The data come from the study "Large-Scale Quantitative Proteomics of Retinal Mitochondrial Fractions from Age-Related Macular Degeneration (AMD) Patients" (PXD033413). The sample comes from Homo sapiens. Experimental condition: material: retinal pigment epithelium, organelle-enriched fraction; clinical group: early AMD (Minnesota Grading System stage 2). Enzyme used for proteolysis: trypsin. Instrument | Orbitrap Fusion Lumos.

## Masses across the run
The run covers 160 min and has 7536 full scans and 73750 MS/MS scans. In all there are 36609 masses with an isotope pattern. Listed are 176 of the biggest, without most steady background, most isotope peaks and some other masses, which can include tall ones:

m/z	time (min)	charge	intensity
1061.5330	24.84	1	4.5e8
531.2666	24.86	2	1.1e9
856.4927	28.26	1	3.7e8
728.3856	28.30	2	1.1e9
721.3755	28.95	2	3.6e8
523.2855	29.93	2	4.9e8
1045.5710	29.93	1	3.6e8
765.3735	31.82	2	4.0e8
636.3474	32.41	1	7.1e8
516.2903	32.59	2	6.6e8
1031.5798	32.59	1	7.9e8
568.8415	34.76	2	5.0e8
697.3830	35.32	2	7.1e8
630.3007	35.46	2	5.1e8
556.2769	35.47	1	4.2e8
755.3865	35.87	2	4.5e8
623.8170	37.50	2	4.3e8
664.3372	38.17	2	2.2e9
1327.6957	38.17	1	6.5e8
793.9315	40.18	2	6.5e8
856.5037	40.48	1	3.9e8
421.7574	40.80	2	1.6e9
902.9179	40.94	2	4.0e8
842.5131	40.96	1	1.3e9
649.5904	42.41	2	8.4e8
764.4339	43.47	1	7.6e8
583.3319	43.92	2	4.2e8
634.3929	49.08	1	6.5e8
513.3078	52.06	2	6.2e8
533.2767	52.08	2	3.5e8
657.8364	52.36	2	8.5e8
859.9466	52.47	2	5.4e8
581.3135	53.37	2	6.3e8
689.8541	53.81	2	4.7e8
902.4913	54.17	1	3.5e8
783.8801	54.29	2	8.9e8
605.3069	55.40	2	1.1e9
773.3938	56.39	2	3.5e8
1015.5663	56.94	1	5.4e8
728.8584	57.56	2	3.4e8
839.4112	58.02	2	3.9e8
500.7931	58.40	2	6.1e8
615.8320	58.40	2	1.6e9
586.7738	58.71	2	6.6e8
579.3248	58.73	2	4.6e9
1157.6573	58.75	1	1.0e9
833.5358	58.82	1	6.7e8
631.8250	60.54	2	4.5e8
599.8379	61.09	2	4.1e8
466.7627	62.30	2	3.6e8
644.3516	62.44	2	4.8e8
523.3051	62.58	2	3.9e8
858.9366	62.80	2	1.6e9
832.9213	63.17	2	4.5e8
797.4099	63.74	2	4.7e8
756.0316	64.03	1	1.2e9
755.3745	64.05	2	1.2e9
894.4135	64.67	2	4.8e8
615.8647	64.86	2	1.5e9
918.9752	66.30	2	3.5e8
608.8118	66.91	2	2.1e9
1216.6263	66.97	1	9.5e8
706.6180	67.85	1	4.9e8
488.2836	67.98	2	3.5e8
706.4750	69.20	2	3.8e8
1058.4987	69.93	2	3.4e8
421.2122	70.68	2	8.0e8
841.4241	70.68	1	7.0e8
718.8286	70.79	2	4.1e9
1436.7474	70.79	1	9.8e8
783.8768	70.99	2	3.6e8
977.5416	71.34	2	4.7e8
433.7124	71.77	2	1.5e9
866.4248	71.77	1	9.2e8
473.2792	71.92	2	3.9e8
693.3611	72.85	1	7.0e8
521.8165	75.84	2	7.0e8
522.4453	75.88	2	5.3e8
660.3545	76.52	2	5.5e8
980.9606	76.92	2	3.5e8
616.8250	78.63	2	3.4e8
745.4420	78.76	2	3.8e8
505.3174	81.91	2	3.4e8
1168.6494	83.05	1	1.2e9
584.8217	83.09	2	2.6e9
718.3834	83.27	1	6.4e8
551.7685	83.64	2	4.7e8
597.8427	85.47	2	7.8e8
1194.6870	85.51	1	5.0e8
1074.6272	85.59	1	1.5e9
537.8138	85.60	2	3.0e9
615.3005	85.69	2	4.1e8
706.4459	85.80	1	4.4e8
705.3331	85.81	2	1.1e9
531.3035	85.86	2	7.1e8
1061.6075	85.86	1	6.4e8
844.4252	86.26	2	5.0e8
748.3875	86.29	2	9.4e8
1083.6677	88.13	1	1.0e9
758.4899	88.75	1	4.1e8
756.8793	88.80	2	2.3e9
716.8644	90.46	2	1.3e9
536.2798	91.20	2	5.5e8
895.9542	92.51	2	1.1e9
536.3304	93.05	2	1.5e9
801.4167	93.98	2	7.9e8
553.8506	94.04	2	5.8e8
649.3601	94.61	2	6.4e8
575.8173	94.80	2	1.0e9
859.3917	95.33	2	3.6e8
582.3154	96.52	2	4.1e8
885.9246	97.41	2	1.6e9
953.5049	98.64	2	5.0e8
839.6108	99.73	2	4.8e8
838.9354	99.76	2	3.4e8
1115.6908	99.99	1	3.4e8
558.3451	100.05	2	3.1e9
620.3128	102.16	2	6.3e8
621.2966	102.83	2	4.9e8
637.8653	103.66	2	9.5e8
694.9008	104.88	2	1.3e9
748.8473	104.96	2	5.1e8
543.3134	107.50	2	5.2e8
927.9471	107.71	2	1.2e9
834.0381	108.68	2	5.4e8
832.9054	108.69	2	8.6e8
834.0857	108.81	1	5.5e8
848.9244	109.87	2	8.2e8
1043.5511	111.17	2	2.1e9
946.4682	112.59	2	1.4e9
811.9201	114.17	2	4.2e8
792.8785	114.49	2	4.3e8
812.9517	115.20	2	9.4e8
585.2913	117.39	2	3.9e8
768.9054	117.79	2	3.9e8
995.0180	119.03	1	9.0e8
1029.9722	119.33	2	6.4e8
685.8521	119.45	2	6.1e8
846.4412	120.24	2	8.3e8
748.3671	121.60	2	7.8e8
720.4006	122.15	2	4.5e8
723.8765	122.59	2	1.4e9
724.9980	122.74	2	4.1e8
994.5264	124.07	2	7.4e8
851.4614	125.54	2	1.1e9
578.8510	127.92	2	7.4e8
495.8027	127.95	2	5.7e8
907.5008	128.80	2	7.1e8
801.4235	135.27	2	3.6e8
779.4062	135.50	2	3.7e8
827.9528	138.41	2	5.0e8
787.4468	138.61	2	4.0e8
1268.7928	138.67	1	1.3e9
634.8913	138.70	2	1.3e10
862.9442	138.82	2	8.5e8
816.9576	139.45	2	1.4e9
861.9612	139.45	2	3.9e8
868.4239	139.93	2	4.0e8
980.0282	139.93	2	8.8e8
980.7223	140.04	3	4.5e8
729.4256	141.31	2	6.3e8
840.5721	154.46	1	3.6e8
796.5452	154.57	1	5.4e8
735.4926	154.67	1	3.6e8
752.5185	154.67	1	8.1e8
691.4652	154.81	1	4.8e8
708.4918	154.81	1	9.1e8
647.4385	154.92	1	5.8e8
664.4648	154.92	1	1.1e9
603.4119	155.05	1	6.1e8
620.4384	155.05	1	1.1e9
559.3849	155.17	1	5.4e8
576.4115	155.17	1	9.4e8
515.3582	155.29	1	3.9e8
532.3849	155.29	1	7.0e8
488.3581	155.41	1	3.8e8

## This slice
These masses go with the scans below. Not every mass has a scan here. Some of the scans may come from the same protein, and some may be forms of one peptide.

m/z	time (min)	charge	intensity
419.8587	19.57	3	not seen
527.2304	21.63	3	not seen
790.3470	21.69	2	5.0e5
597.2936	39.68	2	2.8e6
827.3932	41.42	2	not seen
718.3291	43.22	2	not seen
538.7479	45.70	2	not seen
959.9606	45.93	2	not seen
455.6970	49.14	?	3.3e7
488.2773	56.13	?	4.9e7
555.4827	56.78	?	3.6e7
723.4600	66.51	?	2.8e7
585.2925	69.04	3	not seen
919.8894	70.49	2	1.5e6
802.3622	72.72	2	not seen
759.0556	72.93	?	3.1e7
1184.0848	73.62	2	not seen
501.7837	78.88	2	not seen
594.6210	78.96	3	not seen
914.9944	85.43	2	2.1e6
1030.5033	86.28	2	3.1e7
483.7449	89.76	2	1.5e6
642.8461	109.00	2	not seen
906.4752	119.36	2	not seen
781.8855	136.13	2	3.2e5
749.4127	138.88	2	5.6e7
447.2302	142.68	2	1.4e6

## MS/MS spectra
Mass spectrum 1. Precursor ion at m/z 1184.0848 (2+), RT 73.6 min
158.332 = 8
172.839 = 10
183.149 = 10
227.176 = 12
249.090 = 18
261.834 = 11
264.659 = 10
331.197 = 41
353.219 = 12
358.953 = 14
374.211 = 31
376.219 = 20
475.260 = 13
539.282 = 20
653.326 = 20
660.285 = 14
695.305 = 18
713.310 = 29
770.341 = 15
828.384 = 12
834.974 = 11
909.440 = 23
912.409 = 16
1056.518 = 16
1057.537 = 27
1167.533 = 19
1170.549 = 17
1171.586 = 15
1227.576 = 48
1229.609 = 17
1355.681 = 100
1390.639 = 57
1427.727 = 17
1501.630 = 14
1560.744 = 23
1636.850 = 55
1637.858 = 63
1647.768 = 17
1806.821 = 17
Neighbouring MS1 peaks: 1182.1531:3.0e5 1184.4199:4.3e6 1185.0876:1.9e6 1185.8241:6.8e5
Fragment matches:
mz,ion
1355.68,y(13)
1637.86,y(16) isotope
1636.85,y(16)
331.20,y(3)
713.31,b(8)-H2O
1057.54,y(10)
1647.77,b(18)-H2O
1171.59,y(11)
660.29,b(7)
828.38,b(9)
353.22,internal APLA
Match: TLDEGGSAPLAPSNGLGQEELPSK, 90%
Source protein: Two pore channel protein 1 (TPCN1, Q9ULQ1)

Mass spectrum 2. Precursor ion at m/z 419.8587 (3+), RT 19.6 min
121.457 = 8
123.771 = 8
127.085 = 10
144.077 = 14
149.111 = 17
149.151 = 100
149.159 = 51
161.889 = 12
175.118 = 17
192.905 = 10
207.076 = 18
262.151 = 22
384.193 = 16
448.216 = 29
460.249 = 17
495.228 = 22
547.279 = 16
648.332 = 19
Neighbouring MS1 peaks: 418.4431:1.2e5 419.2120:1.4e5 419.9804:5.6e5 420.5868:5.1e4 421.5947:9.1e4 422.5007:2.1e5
Fragment matches:
mz,ion
448.22,y(4)
262.15,y(2)
495.23,y(9)++
648.33,y(6)
175.12,y(1)
384.19,y(7)-H2O++
547.28,y(5)
144.08,a(2)
Match: NGPGM(ox)HTVGESR, 99%
Source protein: Beta,beta-carotene 15,15'-dioxygenase (BCO1, Q9HAY6)

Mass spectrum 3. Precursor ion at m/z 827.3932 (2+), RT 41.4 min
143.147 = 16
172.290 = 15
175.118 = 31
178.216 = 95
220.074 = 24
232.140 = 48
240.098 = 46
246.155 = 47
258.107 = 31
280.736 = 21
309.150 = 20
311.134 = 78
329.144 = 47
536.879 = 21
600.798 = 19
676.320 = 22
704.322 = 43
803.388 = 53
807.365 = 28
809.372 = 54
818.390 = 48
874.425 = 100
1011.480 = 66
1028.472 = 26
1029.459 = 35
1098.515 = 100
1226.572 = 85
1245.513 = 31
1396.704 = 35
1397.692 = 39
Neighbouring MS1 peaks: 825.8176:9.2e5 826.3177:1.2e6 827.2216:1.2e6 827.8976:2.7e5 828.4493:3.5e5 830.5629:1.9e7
Fragment matches:
mz,ion
1098.52,y(10)
874.43,y(8)
1226.57,y(11)
311.13,b(3)-H2O
1011.48,y(9)
803.39,y(7)
818.39,prec-H2O++
329.14,b(3)
246.16,y(2)
240.10,b(2)-H2O
704.32,y(6)
258.11,b(2)
175.12,y(1)
Match: EQAVQSHAVAEEEAR, 99%
Source protein: MICOS complex subunit MIC60 (IMMT, Q16891)

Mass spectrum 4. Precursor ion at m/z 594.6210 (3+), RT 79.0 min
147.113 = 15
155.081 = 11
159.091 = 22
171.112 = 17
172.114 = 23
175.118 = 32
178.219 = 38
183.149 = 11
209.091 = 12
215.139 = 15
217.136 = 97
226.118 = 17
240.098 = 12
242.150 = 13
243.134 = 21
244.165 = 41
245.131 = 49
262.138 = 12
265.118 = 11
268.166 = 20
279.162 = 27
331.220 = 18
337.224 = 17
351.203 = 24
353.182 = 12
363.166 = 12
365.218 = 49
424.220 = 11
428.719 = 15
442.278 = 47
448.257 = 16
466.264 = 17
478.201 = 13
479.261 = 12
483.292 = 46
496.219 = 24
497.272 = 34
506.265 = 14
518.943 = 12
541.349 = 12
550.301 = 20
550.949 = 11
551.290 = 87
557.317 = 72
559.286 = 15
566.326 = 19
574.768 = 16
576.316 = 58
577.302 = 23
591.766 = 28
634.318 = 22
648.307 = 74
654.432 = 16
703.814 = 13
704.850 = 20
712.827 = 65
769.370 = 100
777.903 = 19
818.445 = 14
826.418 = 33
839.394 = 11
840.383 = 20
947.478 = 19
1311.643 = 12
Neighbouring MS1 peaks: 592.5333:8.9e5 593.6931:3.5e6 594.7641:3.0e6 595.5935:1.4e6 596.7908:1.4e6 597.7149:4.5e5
Fragment matches:
mz,ion
769.37,y(12)++
217.14,a(2)
648.31,y(10)++
557.32,y(4)
712.83,y(11)++
245.13,b(2)
175.12,y(1)
279.16,y(4)++
331.22,y(2)
574.77,y(9)++
428.72,y(7)++
703.81,y(11)-H2O++
839.39,y(7)-NH3
Match: MLIEFYESPDPERR, 99%
Source protein: 1-acyl-sn-glycerol-3-phosphate acyltransferase epsilon (AGPAT5, Q9NUQ2)

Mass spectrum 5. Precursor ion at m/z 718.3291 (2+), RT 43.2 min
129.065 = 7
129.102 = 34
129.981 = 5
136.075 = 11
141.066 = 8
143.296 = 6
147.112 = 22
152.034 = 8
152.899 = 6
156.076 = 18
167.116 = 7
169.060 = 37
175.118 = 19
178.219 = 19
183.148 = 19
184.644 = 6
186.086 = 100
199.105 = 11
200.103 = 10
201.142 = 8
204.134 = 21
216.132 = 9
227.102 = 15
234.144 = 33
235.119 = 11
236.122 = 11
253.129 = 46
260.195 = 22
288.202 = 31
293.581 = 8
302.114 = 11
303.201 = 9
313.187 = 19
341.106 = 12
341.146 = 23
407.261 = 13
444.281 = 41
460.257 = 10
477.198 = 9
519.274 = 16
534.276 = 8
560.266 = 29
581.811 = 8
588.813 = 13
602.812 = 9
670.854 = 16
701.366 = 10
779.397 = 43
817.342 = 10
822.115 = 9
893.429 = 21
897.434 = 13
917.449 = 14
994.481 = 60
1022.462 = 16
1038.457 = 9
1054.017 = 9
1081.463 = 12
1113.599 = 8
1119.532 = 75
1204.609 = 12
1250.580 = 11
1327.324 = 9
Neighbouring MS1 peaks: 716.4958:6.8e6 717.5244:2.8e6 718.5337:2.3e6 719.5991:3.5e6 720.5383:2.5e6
Fragment matches:
mz,ion
186.09,b(2)
1119.53,y(10)
779.40,y(7)
169.06,b(2)-NH3
129.10,y(1)-H2O
560.27,y(10)++
341.15,internal PEN
147.11,y(1)
893.43,y(8)
204.13,y(2)
519.27,y(5)
1022.46,y(9)
136.08,immonium Y
1250.58,y(11)
477.20,internal PYSE
303.20,y(3)
Match: GQMPENPYSEVGK, 99%
Source protein: SH3 and multiple ankyrin repeat domains protein 2 (SHANK2, Q9UPX8)

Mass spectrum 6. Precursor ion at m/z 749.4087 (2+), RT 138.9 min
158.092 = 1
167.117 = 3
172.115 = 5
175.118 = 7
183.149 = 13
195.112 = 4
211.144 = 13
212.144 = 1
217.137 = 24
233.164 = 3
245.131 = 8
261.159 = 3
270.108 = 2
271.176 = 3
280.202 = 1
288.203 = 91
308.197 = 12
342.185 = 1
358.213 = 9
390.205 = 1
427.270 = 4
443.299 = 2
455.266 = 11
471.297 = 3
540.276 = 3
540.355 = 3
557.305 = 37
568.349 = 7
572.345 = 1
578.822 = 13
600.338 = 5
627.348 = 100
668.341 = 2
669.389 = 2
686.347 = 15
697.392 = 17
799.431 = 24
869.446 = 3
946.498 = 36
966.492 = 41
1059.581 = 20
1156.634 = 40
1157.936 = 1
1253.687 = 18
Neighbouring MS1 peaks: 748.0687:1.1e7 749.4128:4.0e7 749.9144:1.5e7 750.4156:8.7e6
Fragment matches:
mz,ion
627.35,y(11)++
288.20,y(2)
1156.63,y(10)
557.31,y(5)
946.50,y(8)
217.14,a(2)
799.43,y(7)
1059.58,y(9)
1253.69,y(11)
697.39,internal PPLFLE
686.35,y(6)
183.15,internal LP-CO
578.82,y(10)++
211.14,internal LP
308.20,internal LPP
455.27,internal PPLF
358.21,internal PLF
245.13,b(2)
175.12,y(1)
568.35,internal PPLFL
600.34,internal PLFLE
195.11,internal PP
471.30,internal PLFL
261.16,internal LF
271.18,y(2)-NH3
233.16,internal LF-CO
540.28,y(5)-NH3
167.12,internal PP-CO
270.11,internal PGD
668.34,y(6)-H2O
342.19,b(3)
390.21,internal FLE
158.09,y(1)-NH3
Match: MLPPLFLEPGDLR, 99%
Source protein: Cytochrome c oxidase subunit 2 (MT-CO2, P00403)

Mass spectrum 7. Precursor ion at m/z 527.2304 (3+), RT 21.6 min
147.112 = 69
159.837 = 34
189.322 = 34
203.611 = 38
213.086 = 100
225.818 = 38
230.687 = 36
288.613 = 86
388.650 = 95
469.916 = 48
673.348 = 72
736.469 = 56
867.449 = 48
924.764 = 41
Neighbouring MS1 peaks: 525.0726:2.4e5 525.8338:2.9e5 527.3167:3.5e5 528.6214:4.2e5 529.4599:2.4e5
Fragment matches:
mz,ion
213.09,internal PD
388.65,b(7)++
288.61,b(5)++
673.35,y(6)
147.11,y(1)
Match: HDDAHAEMPDDAKK, 90%
Source protein: Nucleosome assembly protein 1-like 5 (NAP1L5, Q96NT1)

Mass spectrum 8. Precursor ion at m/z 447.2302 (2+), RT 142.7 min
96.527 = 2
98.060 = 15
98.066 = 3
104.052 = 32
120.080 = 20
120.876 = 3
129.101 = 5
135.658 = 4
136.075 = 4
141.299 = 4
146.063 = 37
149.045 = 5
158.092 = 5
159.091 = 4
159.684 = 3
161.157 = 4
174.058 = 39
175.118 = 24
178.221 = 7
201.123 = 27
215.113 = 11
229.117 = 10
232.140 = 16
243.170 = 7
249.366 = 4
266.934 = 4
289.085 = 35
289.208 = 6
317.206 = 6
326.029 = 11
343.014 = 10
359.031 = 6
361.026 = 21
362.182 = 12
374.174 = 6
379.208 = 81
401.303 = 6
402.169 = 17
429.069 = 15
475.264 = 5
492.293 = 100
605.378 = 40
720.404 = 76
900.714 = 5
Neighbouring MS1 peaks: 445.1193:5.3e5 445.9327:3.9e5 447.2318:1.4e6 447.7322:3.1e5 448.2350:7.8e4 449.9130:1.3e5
Fragment matches:
mz,ion
492.29,y(4)
379.21,y(3)
720.40,y(6)
605.38,y(5)
174.06,b(1)
146.06,a(1)
289.09,b(2)
104.05,immonium M
201.12,internal DI-CO
175.12,y(1)
120.08,immonium F
402.17,b(3)
232.14,y(2)
362.18,y(3)-NH3
215.11,y(2)-NH3
229.12,internal DI
374.17,a(3)
475.26,y(4)-NH3
158.09,y(1)-NH3
Match: (ac)-MDIIFGR, 70% / (ac)-MDLLFGR, 30%
These differ only by I and L, which have the same mass.
Source protein: Beta,beta-carotene 15,15'-dioxygenase (BCO1, Q9HAY6) (or a close relative)

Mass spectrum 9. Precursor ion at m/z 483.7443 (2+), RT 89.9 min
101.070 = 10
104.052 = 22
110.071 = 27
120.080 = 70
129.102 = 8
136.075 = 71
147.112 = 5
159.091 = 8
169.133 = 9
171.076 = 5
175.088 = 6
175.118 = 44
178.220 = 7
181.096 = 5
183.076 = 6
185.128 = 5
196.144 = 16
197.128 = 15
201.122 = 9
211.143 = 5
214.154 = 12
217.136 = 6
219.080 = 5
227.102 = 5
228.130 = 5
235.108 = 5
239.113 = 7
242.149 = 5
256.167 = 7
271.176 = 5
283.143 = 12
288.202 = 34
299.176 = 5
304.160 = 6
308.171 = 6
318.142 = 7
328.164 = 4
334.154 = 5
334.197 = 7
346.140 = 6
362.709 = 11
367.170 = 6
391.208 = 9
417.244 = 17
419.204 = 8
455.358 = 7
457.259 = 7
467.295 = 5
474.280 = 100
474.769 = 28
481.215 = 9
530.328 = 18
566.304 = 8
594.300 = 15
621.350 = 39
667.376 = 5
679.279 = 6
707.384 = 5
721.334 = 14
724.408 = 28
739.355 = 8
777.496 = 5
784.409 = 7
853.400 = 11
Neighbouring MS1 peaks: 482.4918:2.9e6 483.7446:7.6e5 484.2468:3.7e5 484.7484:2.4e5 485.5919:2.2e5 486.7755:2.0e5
Fragment matches:
mz,ion
474.28,y(3)
136.08,immonium Y
120.08,immonium F
175.12,y(1)
621.35,y(4)
288.20,y(2)
159.09,immonium W
784.41,y(5)
318.14,a(3)
346.14,b(3)
183.08,b(2)
679.28,b(5)
235.11,internal AY
271.18,y(2)-NH3
334.15,internal FW
Match: (pyro)-EAYFWLR, 70%
Source protein: Dolichyl-diphosphooligosaccharide--protein glycosyltransferase subunit STT3B (STT3B, Q8TCJ2), if the peptide is right

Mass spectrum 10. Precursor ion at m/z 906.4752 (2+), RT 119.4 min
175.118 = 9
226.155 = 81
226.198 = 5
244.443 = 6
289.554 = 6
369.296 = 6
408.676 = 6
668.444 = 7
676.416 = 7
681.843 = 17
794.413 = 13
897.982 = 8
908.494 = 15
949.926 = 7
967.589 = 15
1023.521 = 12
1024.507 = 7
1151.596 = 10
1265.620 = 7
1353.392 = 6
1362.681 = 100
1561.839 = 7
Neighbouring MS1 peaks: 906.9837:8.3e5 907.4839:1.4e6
Fragment matches:
mz,ion
1362.68,y(11)
226.16,internal PK
681.84,y(11)++
908.49,y(7)
794.41,y(13)++
1023.52,y(8)
1151.60,y(9)
175.12,y(1)
676.42,y(5)
1265.62,y(10)
Match: (pyro)-QLPKPNQDTMQILFR, 99%
Source protein: Rho GTPase-activating protein 12 (ARHGAP12, Q8IWW6)

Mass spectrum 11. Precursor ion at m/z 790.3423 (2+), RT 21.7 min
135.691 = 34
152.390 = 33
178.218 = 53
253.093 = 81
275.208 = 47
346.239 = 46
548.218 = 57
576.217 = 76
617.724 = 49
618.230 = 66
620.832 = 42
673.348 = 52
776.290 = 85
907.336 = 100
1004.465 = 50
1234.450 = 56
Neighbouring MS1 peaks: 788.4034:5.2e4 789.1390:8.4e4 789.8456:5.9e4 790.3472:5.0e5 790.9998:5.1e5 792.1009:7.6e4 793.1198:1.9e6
Fragment matches:
mz,ion
907.34,b(8)
776.29,b(7)
253.09,b(2)
576.22,b(5)
618.23,b(11)++ isotope
548.22,a(5)
1234.45,b(11)
673.35,y(6)
1004.47,y(9)
617.72,b(11)++
275.21,y(2)
346.24,y(3)
Match: HDDAHAEMPDDAKK, 90%
Source protein: Nucleosome assembly protein 1-like 5 (NAP1L5, Q96NT1)

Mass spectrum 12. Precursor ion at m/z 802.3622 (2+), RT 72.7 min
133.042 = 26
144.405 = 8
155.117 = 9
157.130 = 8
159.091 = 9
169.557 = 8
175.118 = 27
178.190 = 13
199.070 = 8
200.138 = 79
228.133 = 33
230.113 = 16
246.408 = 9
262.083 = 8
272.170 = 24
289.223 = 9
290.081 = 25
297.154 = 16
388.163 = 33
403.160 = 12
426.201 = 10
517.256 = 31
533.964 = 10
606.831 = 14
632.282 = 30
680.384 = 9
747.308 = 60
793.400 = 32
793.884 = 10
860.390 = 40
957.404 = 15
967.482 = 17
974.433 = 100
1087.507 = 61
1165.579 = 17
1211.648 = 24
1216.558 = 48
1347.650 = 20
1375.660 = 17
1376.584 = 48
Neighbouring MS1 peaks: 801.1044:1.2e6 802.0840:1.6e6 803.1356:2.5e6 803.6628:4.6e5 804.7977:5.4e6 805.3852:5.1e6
Fragment matches:
mz,ion
974.43,y(8)
200.14,a(2)
1087.51,y(9)
747.31,y(6)
1216.56,y(10)
1376.58,y(11)
860.39,y(7)
228.13,b(2)
388.16,b(3)
517.26,y(4)
632.28,y(5)
175.12,y(1)
133.04,immonium C(cam)
290.08,internal C(cam)E
272.17,y(2)
957.40,y(8)-NH3
403.16,internal LC(cam)E
262.08,internal C(cam)E-CO
Match: NLC(cam)EININ(deam)DNMPR, 99%
Source protein: WD repeat-containing protein 91 (WDR91, A4D1P6)

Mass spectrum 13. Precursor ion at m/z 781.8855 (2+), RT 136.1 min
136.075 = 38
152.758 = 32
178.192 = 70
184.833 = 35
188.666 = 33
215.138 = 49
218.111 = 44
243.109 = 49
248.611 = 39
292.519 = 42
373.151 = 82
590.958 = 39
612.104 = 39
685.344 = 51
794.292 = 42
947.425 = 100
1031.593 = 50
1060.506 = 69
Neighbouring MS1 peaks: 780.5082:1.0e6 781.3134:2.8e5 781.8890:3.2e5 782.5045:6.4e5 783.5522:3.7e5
Fragment matches:
mz,ion
947.43,y(8)
373.15,b(3)-NH3
1060.51,y(9)
215.14,y(2)
243.11,b(2)
Match: QNFLLFDMTTHPV, 90%
Source protein: Golgi phosphoprotein 3-like (GOLPH3L, Q9H4A5)

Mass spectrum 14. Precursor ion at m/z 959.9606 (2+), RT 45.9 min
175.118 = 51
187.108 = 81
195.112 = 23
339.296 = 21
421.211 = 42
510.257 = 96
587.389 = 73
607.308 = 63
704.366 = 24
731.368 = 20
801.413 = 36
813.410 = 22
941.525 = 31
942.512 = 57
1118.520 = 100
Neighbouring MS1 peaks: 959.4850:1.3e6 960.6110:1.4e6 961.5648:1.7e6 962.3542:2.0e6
Fragment matches:
mz,ion
1118.52,b(10)
510.26,y(5)
187.11,y(2)
607.31,y(6)
421.21,internal EPPP
801.41,y(8)
704.37,y(7)
195.11,internal PP
Match: YSTLHTQSAEPPPPPEPA, 90%
Source protein: CD99 antigen-like protein 2 (CD99L2, Q8TCZ2)

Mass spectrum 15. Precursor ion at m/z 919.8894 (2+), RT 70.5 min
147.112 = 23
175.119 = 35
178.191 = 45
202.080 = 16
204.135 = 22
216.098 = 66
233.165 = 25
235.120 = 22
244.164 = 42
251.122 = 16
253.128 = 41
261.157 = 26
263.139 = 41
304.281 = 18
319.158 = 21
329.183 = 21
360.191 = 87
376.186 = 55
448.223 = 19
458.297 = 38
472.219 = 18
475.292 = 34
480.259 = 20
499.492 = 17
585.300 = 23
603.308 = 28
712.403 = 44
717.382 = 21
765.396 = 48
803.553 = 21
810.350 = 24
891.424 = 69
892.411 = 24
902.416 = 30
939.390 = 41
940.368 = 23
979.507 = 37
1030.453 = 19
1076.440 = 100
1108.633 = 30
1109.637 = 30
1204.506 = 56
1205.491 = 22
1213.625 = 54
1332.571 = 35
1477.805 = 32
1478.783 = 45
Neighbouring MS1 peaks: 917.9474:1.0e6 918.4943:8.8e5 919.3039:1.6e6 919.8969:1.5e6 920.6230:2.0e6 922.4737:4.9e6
Fragment matches:
mz,ion
1076.44,y(8)
1204.51,y(9)
376.19,b(3)
939.39,y(7)
175.12,y(1)
1332.57,y(10)
261.16,b(2)
233.17,a(2)
810.35,y(6)
448.22,y(3)
Match: LFDMQQHEC(cam)AMSWR, 99%
Source protein: WD repeat-containing protein 91 (WDR91, A4D1P6)

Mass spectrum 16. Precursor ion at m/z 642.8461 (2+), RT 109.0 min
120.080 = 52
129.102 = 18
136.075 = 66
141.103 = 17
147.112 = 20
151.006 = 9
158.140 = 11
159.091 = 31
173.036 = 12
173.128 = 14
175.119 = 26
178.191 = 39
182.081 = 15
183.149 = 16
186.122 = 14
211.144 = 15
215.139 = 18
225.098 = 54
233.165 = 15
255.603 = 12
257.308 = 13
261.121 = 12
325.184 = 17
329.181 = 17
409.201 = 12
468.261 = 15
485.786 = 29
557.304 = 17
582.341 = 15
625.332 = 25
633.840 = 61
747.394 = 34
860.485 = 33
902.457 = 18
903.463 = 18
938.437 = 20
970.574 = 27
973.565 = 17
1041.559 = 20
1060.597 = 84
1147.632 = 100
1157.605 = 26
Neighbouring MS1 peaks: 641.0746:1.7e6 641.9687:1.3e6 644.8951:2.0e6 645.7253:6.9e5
Fragment matches:
mz,ion
1147.63,y(9)
1060.60,y(8)
633.84,prec-H2O++
225.10,b(2)
747.39,y(5)
860.49,y(6)
159.09,immonium W
175.12,y(1)
973.57,y(7)
Match: HSSLLC(cam)LLWR, 99%
Source protein: Retinol dehydrogenase 12 (RDH12, Q96NR8)

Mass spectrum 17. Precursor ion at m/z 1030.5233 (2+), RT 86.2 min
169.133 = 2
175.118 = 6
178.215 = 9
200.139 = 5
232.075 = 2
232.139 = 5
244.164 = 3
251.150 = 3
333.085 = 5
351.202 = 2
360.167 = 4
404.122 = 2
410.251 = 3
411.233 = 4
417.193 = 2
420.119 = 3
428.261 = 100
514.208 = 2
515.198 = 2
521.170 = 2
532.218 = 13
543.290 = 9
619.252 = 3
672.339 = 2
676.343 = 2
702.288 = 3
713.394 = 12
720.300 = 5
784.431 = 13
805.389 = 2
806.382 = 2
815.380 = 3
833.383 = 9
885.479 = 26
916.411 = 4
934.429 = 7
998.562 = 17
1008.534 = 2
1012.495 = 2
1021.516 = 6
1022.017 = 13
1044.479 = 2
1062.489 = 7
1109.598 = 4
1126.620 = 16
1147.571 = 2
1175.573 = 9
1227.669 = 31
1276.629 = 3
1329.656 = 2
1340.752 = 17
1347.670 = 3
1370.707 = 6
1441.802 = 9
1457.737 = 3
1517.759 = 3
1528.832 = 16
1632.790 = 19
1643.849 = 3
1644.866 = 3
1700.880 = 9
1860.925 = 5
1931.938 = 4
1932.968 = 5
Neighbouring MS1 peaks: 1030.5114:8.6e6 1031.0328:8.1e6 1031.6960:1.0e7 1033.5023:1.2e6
Fragment matches:
mz,ion
428.26,y(4)
1227.67,y(12)
885.48,y(9)
1632.79,b(16)
998.56,y(10)
1340.75,y(13)
1126.62,y(11)
1528.83,y(15)
532.22,b(5)
784.43,y(8)
1022.02,prec-NH3++
713.39,y(7)
1700.88,y(17)
1175.57,b(11)
1441.80,y(14)
833.38,b(8)
543.29,y(5)
1062.49,b(10)
934.43,b(9)
175.12,y(1)
1021.52,prec-H2O++
200.14,b(2)
232.14,y(2)
1860.93,y(18)
333.09,internal C(cam)GD
720.30,b(7)
1931.94,y(19)
916.41,b(9)-H2O
411.23,y(4)-NH3
1109.60,y(11)-NH3
360.17,b(3)
1347.67,b(13)
702.29,b(7)-H2O
1644.87,y(16) isotope
815.38,b(8)-H2O
1276.63,b(12)
1517.76,b(15)
619.25,b(6)
1643.85,y(16)
410.25,y(4)-H2O
420.12,internal C(cam)GDS
417.19,b(4)
1329.66,b(13)-H2O
514.21,b(5)-H2O
1044.48,b(10)-H2O
805.39,a(8)
1147.57,a(11)
515.20,b(5)-NH3
404.12,internal AC(cam)GD
232.08,internal AC(cam)
Match: KAC(cam)GDSTLTQITAGLDPVGR, 99%
Source protein: Guanine nucleotide-binding protein G(I)/G(S)/G(T) subunit beta-2 (GNB2, P62879)

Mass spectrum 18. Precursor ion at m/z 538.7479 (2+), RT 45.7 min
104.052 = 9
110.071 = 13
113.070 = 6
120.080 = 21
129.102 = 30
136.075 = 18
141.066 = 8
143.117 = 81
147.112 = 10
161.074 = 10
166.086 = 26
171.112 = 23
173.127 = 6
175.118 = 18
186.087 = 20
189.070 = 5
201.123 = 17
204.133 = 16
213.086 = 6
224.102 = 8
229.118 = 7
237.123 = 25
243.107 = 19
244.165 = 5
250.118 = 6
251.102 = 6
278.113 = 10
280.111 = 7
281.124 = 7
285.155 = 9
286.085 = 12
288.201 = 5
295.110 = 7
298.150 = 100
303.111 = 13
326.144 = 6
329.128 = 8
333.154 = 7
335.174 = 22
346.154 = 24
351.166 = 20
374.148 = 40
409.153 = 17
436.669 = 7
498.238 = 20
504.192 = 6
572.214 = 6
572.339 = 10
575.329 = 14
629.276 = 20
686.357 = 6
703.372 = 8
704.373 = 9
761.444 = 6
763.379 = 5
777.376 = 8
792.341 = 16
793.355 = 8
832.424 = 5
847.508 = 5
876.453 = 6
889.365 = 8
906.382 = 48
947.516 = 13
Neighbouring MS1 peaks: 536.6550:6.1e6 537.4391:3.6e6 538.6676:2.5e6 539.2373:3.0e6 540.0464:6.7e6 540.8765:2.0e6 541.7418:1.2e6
Fragment matches:
mz,ion
143.12,a(2)
906.38,y(7)
129.10,y(1)-H2O
171.11,b(2)
335.17,y(3)
629.28,y(5)
498.24,y(4)
136.08,immonium Y
409.15,internal NYM
204.13,y(2)
792.34,y(6)
147.11,y(1)
104.05,immonium M
285.16,b(3)
889.37,y(7)-NH3
572.21,internal NYMY
Match: AVNYMYMGK, 99%
Source protein: Prostaglandin reductase 3 (PTGR3, Q8N4Q0)

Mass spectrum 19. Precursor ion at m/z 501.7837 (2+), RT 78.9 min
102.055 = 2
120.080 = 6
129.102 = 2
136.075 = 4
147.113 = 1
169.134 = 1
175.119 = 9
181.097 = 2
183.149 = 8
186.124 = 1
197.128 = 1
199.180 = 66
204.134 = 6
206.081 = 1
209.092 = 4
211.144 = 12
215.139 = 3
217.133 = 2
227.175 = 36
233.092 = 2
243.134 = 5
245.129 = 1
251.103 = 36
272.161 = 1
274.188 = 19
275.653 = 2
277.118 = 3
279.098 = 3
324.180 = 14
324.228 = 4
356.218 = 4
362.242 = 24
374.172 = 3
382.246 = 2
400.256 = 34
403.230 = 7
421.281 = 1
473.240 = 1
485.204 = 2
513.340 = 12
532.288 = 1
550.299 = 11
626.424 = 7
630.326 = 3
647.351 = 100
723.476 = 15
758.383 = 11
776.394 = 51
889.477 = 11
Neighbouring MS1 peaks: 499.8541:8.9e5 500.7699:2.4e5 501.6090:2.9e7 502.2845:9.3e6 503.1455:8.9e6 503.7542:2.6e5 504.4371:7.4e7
Fragment matches:
mz,ion
647.35,y(5)
199.18,a(2)
776.39,y(6)
227.18,b(2)
274.19,y(2)
324.18,y(5)++
758.38,y(6)-H2O
889.48,y(7)
550.30,y(4)
175.12,y(1)
403.23,y(3)
120.08,immonium F
243.13,internal LE
356.22,b(3)
630.33,y(5)-NH3
277.12,internal FE
374.17,internal EPF
215.14,internal LE-CO
217.13,internal PF-CO
102.06,immonium E
275.65,y(4)++
245.13,internal PF
473.24,internal PFEV
532.29,y(4)-H2O
Match: LLEPFEVR, 99%
Source protein: Protein THEM6 (THEM6, Q8WUY1)
Probable second peptide in the scan: DYPLIPVGK (2+, m/z 501.29): y(1) 147.11, y(2) 204.13, b(2) 279.10, y(4) 400.26, y(5) 513.34, y(6) 626.42, y(7) 723.48

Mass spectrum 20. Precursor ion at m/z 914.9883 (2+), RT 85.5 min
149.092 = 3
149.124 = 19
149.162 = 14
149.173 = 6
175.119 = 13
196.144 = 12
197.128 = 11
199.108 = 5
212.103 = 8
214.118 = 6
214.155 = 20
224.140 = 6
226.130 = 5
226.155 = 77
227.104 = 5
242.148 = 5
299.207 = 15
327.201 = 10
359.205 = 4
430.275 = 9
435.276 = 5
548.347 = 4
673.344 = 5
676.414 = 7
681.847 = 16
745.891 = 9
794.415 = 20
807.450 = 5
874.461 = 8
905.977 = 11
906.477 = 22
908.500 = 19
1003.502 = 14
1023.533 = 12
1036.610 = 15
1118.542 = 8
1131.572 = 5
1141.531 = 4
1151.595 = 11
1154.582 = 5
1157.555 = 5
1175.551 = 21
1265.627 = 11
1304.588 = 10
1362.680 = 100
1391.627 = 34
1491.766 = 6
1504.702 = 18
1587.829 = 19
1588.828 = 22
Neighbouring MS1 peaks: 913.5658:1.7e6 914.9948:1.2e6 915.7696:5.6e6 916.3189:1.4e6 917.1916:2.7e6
Against scan 10, the neutral mass is about 17.03 Da heavier. Shared peaks include that scan's y(5), y(7), y(8), y(9), y(10), y(11), y(11)++ and y(13)++.
Fragment matches:
mz,ion
1362.68,y(11)
226.16,internal PK
906.48,prec-NH3++
1588.83,y(13) isotope
794.42,y(13)++
214.16,a(2)
1587.83,y(13)
908.50,y(7)
681.85,y(11)++
175.12,y(1)
1023.53,y(8)
905.98,prec-H2O++
1265.63,y(10)
1151.60,y(9)
745.89,y(12)++
212.10,internal PN
676.41,y(5)
224.14,b(2)-H2O
435.28,y(3)
807.45,y(6)
242.15,b(2)
673.34,y(11)-NH3++
548.35,y(4)
Match: QLPKPNQDTMQILFR, 99%
Source protein: Rho GTPase-activating protein 12 (ARHGAP12, Q8IWW6)
Probable second peptide in the scan: GVGIISEGNETVEDIAAR (2+, m/z 915.46): b(3) 214.12, b(4) 327.20, y(4) 430.28, y(8) 874.46, y(9) 1003.50

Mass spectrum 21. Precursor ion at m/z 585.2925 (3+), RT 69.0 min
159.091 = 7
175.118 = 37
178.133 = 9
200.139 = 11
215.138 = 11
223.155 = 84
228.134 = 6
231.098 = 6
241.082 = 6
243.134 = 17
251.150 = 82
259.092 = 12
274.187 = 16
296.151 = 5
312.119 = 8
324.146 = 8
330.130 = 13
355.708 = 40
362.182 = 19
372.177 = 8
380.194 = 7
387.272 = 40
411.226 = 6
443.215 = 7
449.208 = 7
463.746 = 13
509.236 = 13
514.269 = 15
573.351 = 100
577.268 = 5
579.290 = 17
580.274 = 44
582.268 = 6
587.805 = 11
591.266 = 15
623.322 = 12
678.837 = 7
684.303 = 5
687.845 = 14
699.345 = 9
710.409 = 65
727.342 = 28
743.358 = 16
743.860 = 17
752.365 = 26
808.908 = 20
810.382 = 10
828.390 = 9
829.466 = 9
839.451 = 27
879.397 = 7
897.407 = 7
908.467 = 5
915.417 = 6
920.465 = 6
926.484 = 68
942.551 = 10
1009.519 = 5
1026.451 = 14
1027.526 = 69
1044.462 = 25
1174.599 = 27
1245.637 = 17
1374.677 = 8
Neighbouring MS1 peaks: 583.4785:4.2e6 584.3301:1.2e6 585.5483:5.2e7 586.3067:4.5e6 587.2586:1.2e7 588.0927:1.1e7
Fragment matches:
mz,ion
573.35,y(4)
223.16,a(2)
251.15,b(2)
1027.53,y(8)
926.48,y(7)
710.41,y(5)
580.27,b(5)
387.27,y(3)
355.71,y(5)++
175.12,y(1)
727.34,b(6)
1174.60,y(9)
839.45,y(6)
752.37,y(12)++
1044.46,b(9)
808.91,y(13)++
362.18,b(3)-H2O
1245.64,y(10)
579.29,prec-H2O+++
243.13,internal LE
743.86,y(12)-H2O++ isotope
274.19,y(2)
743.36,y(12)-H2O++
514.27,y(8)++
591.27,b(10)++
1026.45,b(9)-H2O
687.85,y(11)++
463.75,y(7)++
509.24,b(4)
330.13,internal EEA
623.32,y(10)++
259.09,internal EE
587.81,y(9)++
215.14,internal LE-CO
810.38,b(7)-H2O
699.35,a(6)
828.39,b(7)
324.15,internal HW
1374.68,y(11)
372.18,internal LEE
312.12,internal EEA-H2O
380.19,b(3)
449.21,b(8)-H2O++
443.22,internal LEEA
159.09,immonium W
897.41,b(8)-H2O
678.84,y(11)-H2O++
411.23,y(6)-H2O++
231.10,internal EE-CO
241.08,internal EE-H2O
915.42,b(8)
1009.52,y(8)-H2O
684.30,b(11)++
908.47,y(7)-H2O
296.15,internal HW-CO
Match: HLEEAFTSEHWLVR, 99%
Source protein: Dolichyl-diphosphooligosaccharide--protein glycosyltransferase subunit STT3B (STT3B, Q8TCJ2)

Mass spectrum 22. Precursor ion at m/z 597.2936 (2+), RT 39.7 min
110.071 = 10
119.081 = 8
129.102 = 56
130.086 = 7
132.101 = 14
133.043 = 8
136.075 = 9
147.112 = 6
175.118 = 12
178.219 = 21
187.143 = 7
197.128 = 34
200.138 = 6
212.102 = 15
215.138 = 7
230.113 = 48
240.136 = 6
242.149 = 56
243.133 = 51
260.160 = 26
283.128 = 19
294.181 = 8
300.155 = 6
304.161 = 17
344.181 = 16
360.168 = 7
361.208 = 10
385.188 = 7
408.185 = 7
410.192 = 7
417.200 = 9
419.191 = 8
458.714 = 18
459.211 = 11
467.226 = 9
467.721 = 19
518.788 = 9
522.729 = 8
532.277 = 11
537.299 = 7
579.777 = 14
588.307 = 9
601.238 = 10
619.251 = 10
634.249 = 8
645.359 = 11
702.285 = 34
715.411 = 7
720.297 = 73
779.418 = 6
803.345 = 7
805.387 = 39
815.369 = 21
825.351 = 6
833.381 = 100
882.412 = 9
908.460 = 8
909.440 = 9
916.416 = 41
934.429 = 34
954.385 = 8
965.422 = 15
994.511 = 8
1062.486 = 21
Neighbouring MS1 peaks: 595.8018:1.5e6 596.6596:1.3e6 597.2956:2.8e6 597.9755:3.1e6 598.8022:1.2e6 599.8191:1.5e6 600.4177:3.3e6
Against scan 17, this peptide measures about 866.46 Da lighter. Recurring here: that scan's b(2), b(3), b(6), b(7), b(8), b(9) and b(10). Moved by the same mass: that scan's y(10) to 132.10 (y(1) here), y(11) to 260.16 (y(2) here), y(12) to 361.21 (y(3) here).
Fragment matches:
mz,ion
833.38,b(8)
720.30,b(7)
242.15,y(2)-H2O
243.13,y(2)-NH3
230.11,internal TQ
916.42,b(9)-H2O
805.39,a(8)
934.43,b(9)
197.13,internal TL-H2O
702.29,b(7)-H2O
260.16,y(2)
815.37,b(8)-H2O
1062.49,b(10)
467.72,b(9)++
458.71,b(9)-H2O++
344.18,y(3)-NH3
212.10,internal TQ-H2O
132.10,y(1)
459.21,b(9)-NH3++
361.21,y(3)
619.25,b(6)
601.24,b(6)-H2O
417.20,b(8)++
133.04,immonium C(cam)
360.17,b(3)
408.19,b(8)-H2O++
215.14,internal TL
187.14,internal TL-CO
200.14,b(2)
Match: KAC(cam)GDSTLTQI, 99%
Source protein: Guanine nucleotide-binding protein G(I)/G(S)/G(T) subunit beta-2 (GNB2, P62879)

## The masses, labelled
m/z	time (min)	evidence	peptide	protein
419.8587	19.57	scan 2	NGPGM(ox)HTVGESR	BCO1
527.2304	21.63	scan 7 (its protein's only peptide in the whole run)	HDDAHAEMPDDAKK	NAP1L5 (rests on one peptide)
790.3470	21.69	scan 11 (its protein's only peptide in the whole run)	HDDAHAEMPDDAKK	NAP1L5 (rests on one peptide)
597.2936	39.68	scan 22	KAC(cam)GDSTLTQI	GNB2
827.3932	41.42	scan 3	EQAVQSHAVAEEEAR	IMMT
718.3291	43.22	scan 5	GQMPENPYSEVGK	SHANK2
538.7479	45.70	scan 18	AVNYMYMGK	PTGR3
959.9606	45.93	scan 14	YSTLHTQSAEPPPPPEPA	CD99L2
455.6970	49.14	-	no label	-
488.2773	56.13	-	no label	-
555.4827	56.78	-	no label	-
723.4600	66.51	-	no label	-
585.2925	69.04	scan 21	HLEEAFTSEHWLVR	STT3B
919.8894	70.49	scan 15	LFDMQQHEC(cam)AMSWR	WDR91
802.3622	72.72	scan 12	NLC(cam)EININ(deam)DNMPR	WDR91
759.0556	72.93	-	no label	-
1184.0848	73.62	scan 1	TLDEGGSAPLAPSNGLGQEELPSK	TPCN1
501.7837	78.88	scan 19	LLEPFEVR	THEM6
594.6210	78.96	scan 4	MLIEFYESPDPERR	AGPAT5
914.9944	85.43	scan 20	QLPKPNQDTMQILFR	ARHGAP12
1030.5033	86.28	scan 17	KAC(cam)GDSTLTQITAGLDPVGR	GNB2
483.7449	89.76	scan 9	(pyro)-EAYFWLR (uncertain)	STT3B, if the peptide is right
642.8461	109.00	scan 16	HSSLLC(cam)LLWR	RDH12
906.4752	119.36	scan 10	(pyro)-QLPKPNQDTMQILFR	ARHGAP12
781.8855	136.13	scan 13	QNFLLFDMTTHPV	GOLPH3L
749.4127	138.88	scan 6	MLPPLFLEPGDLR	MT-CO2
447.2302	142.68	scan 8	(ac)-MDIIFGR (I or L uncertain)	BCO1 (or a close relative)

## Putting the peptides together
- Scans 2 and 8: 2 peptides of Beta,beta-carotene 15,15'-dioxygenase (BCO1, Q9HAY6). These scans cover residues 1-7 and 35-46 of its 547 residues. 1 of the peptides could also come from a close relative.
- Scans 12 and 15: 2 peptides of WD repeat-containing protein 91 (WDR91, A4D1P6). These scans cover residues 485-497 and 588-601 of its 747 residues.
- Scans 17 and 22: 2 peptides of Guanine nucleotide-binding protein G(I)/G(S)/G(T) subunit beta-2 (GNB2, P62879). These scans cover residues 23-42 of its 340 residues.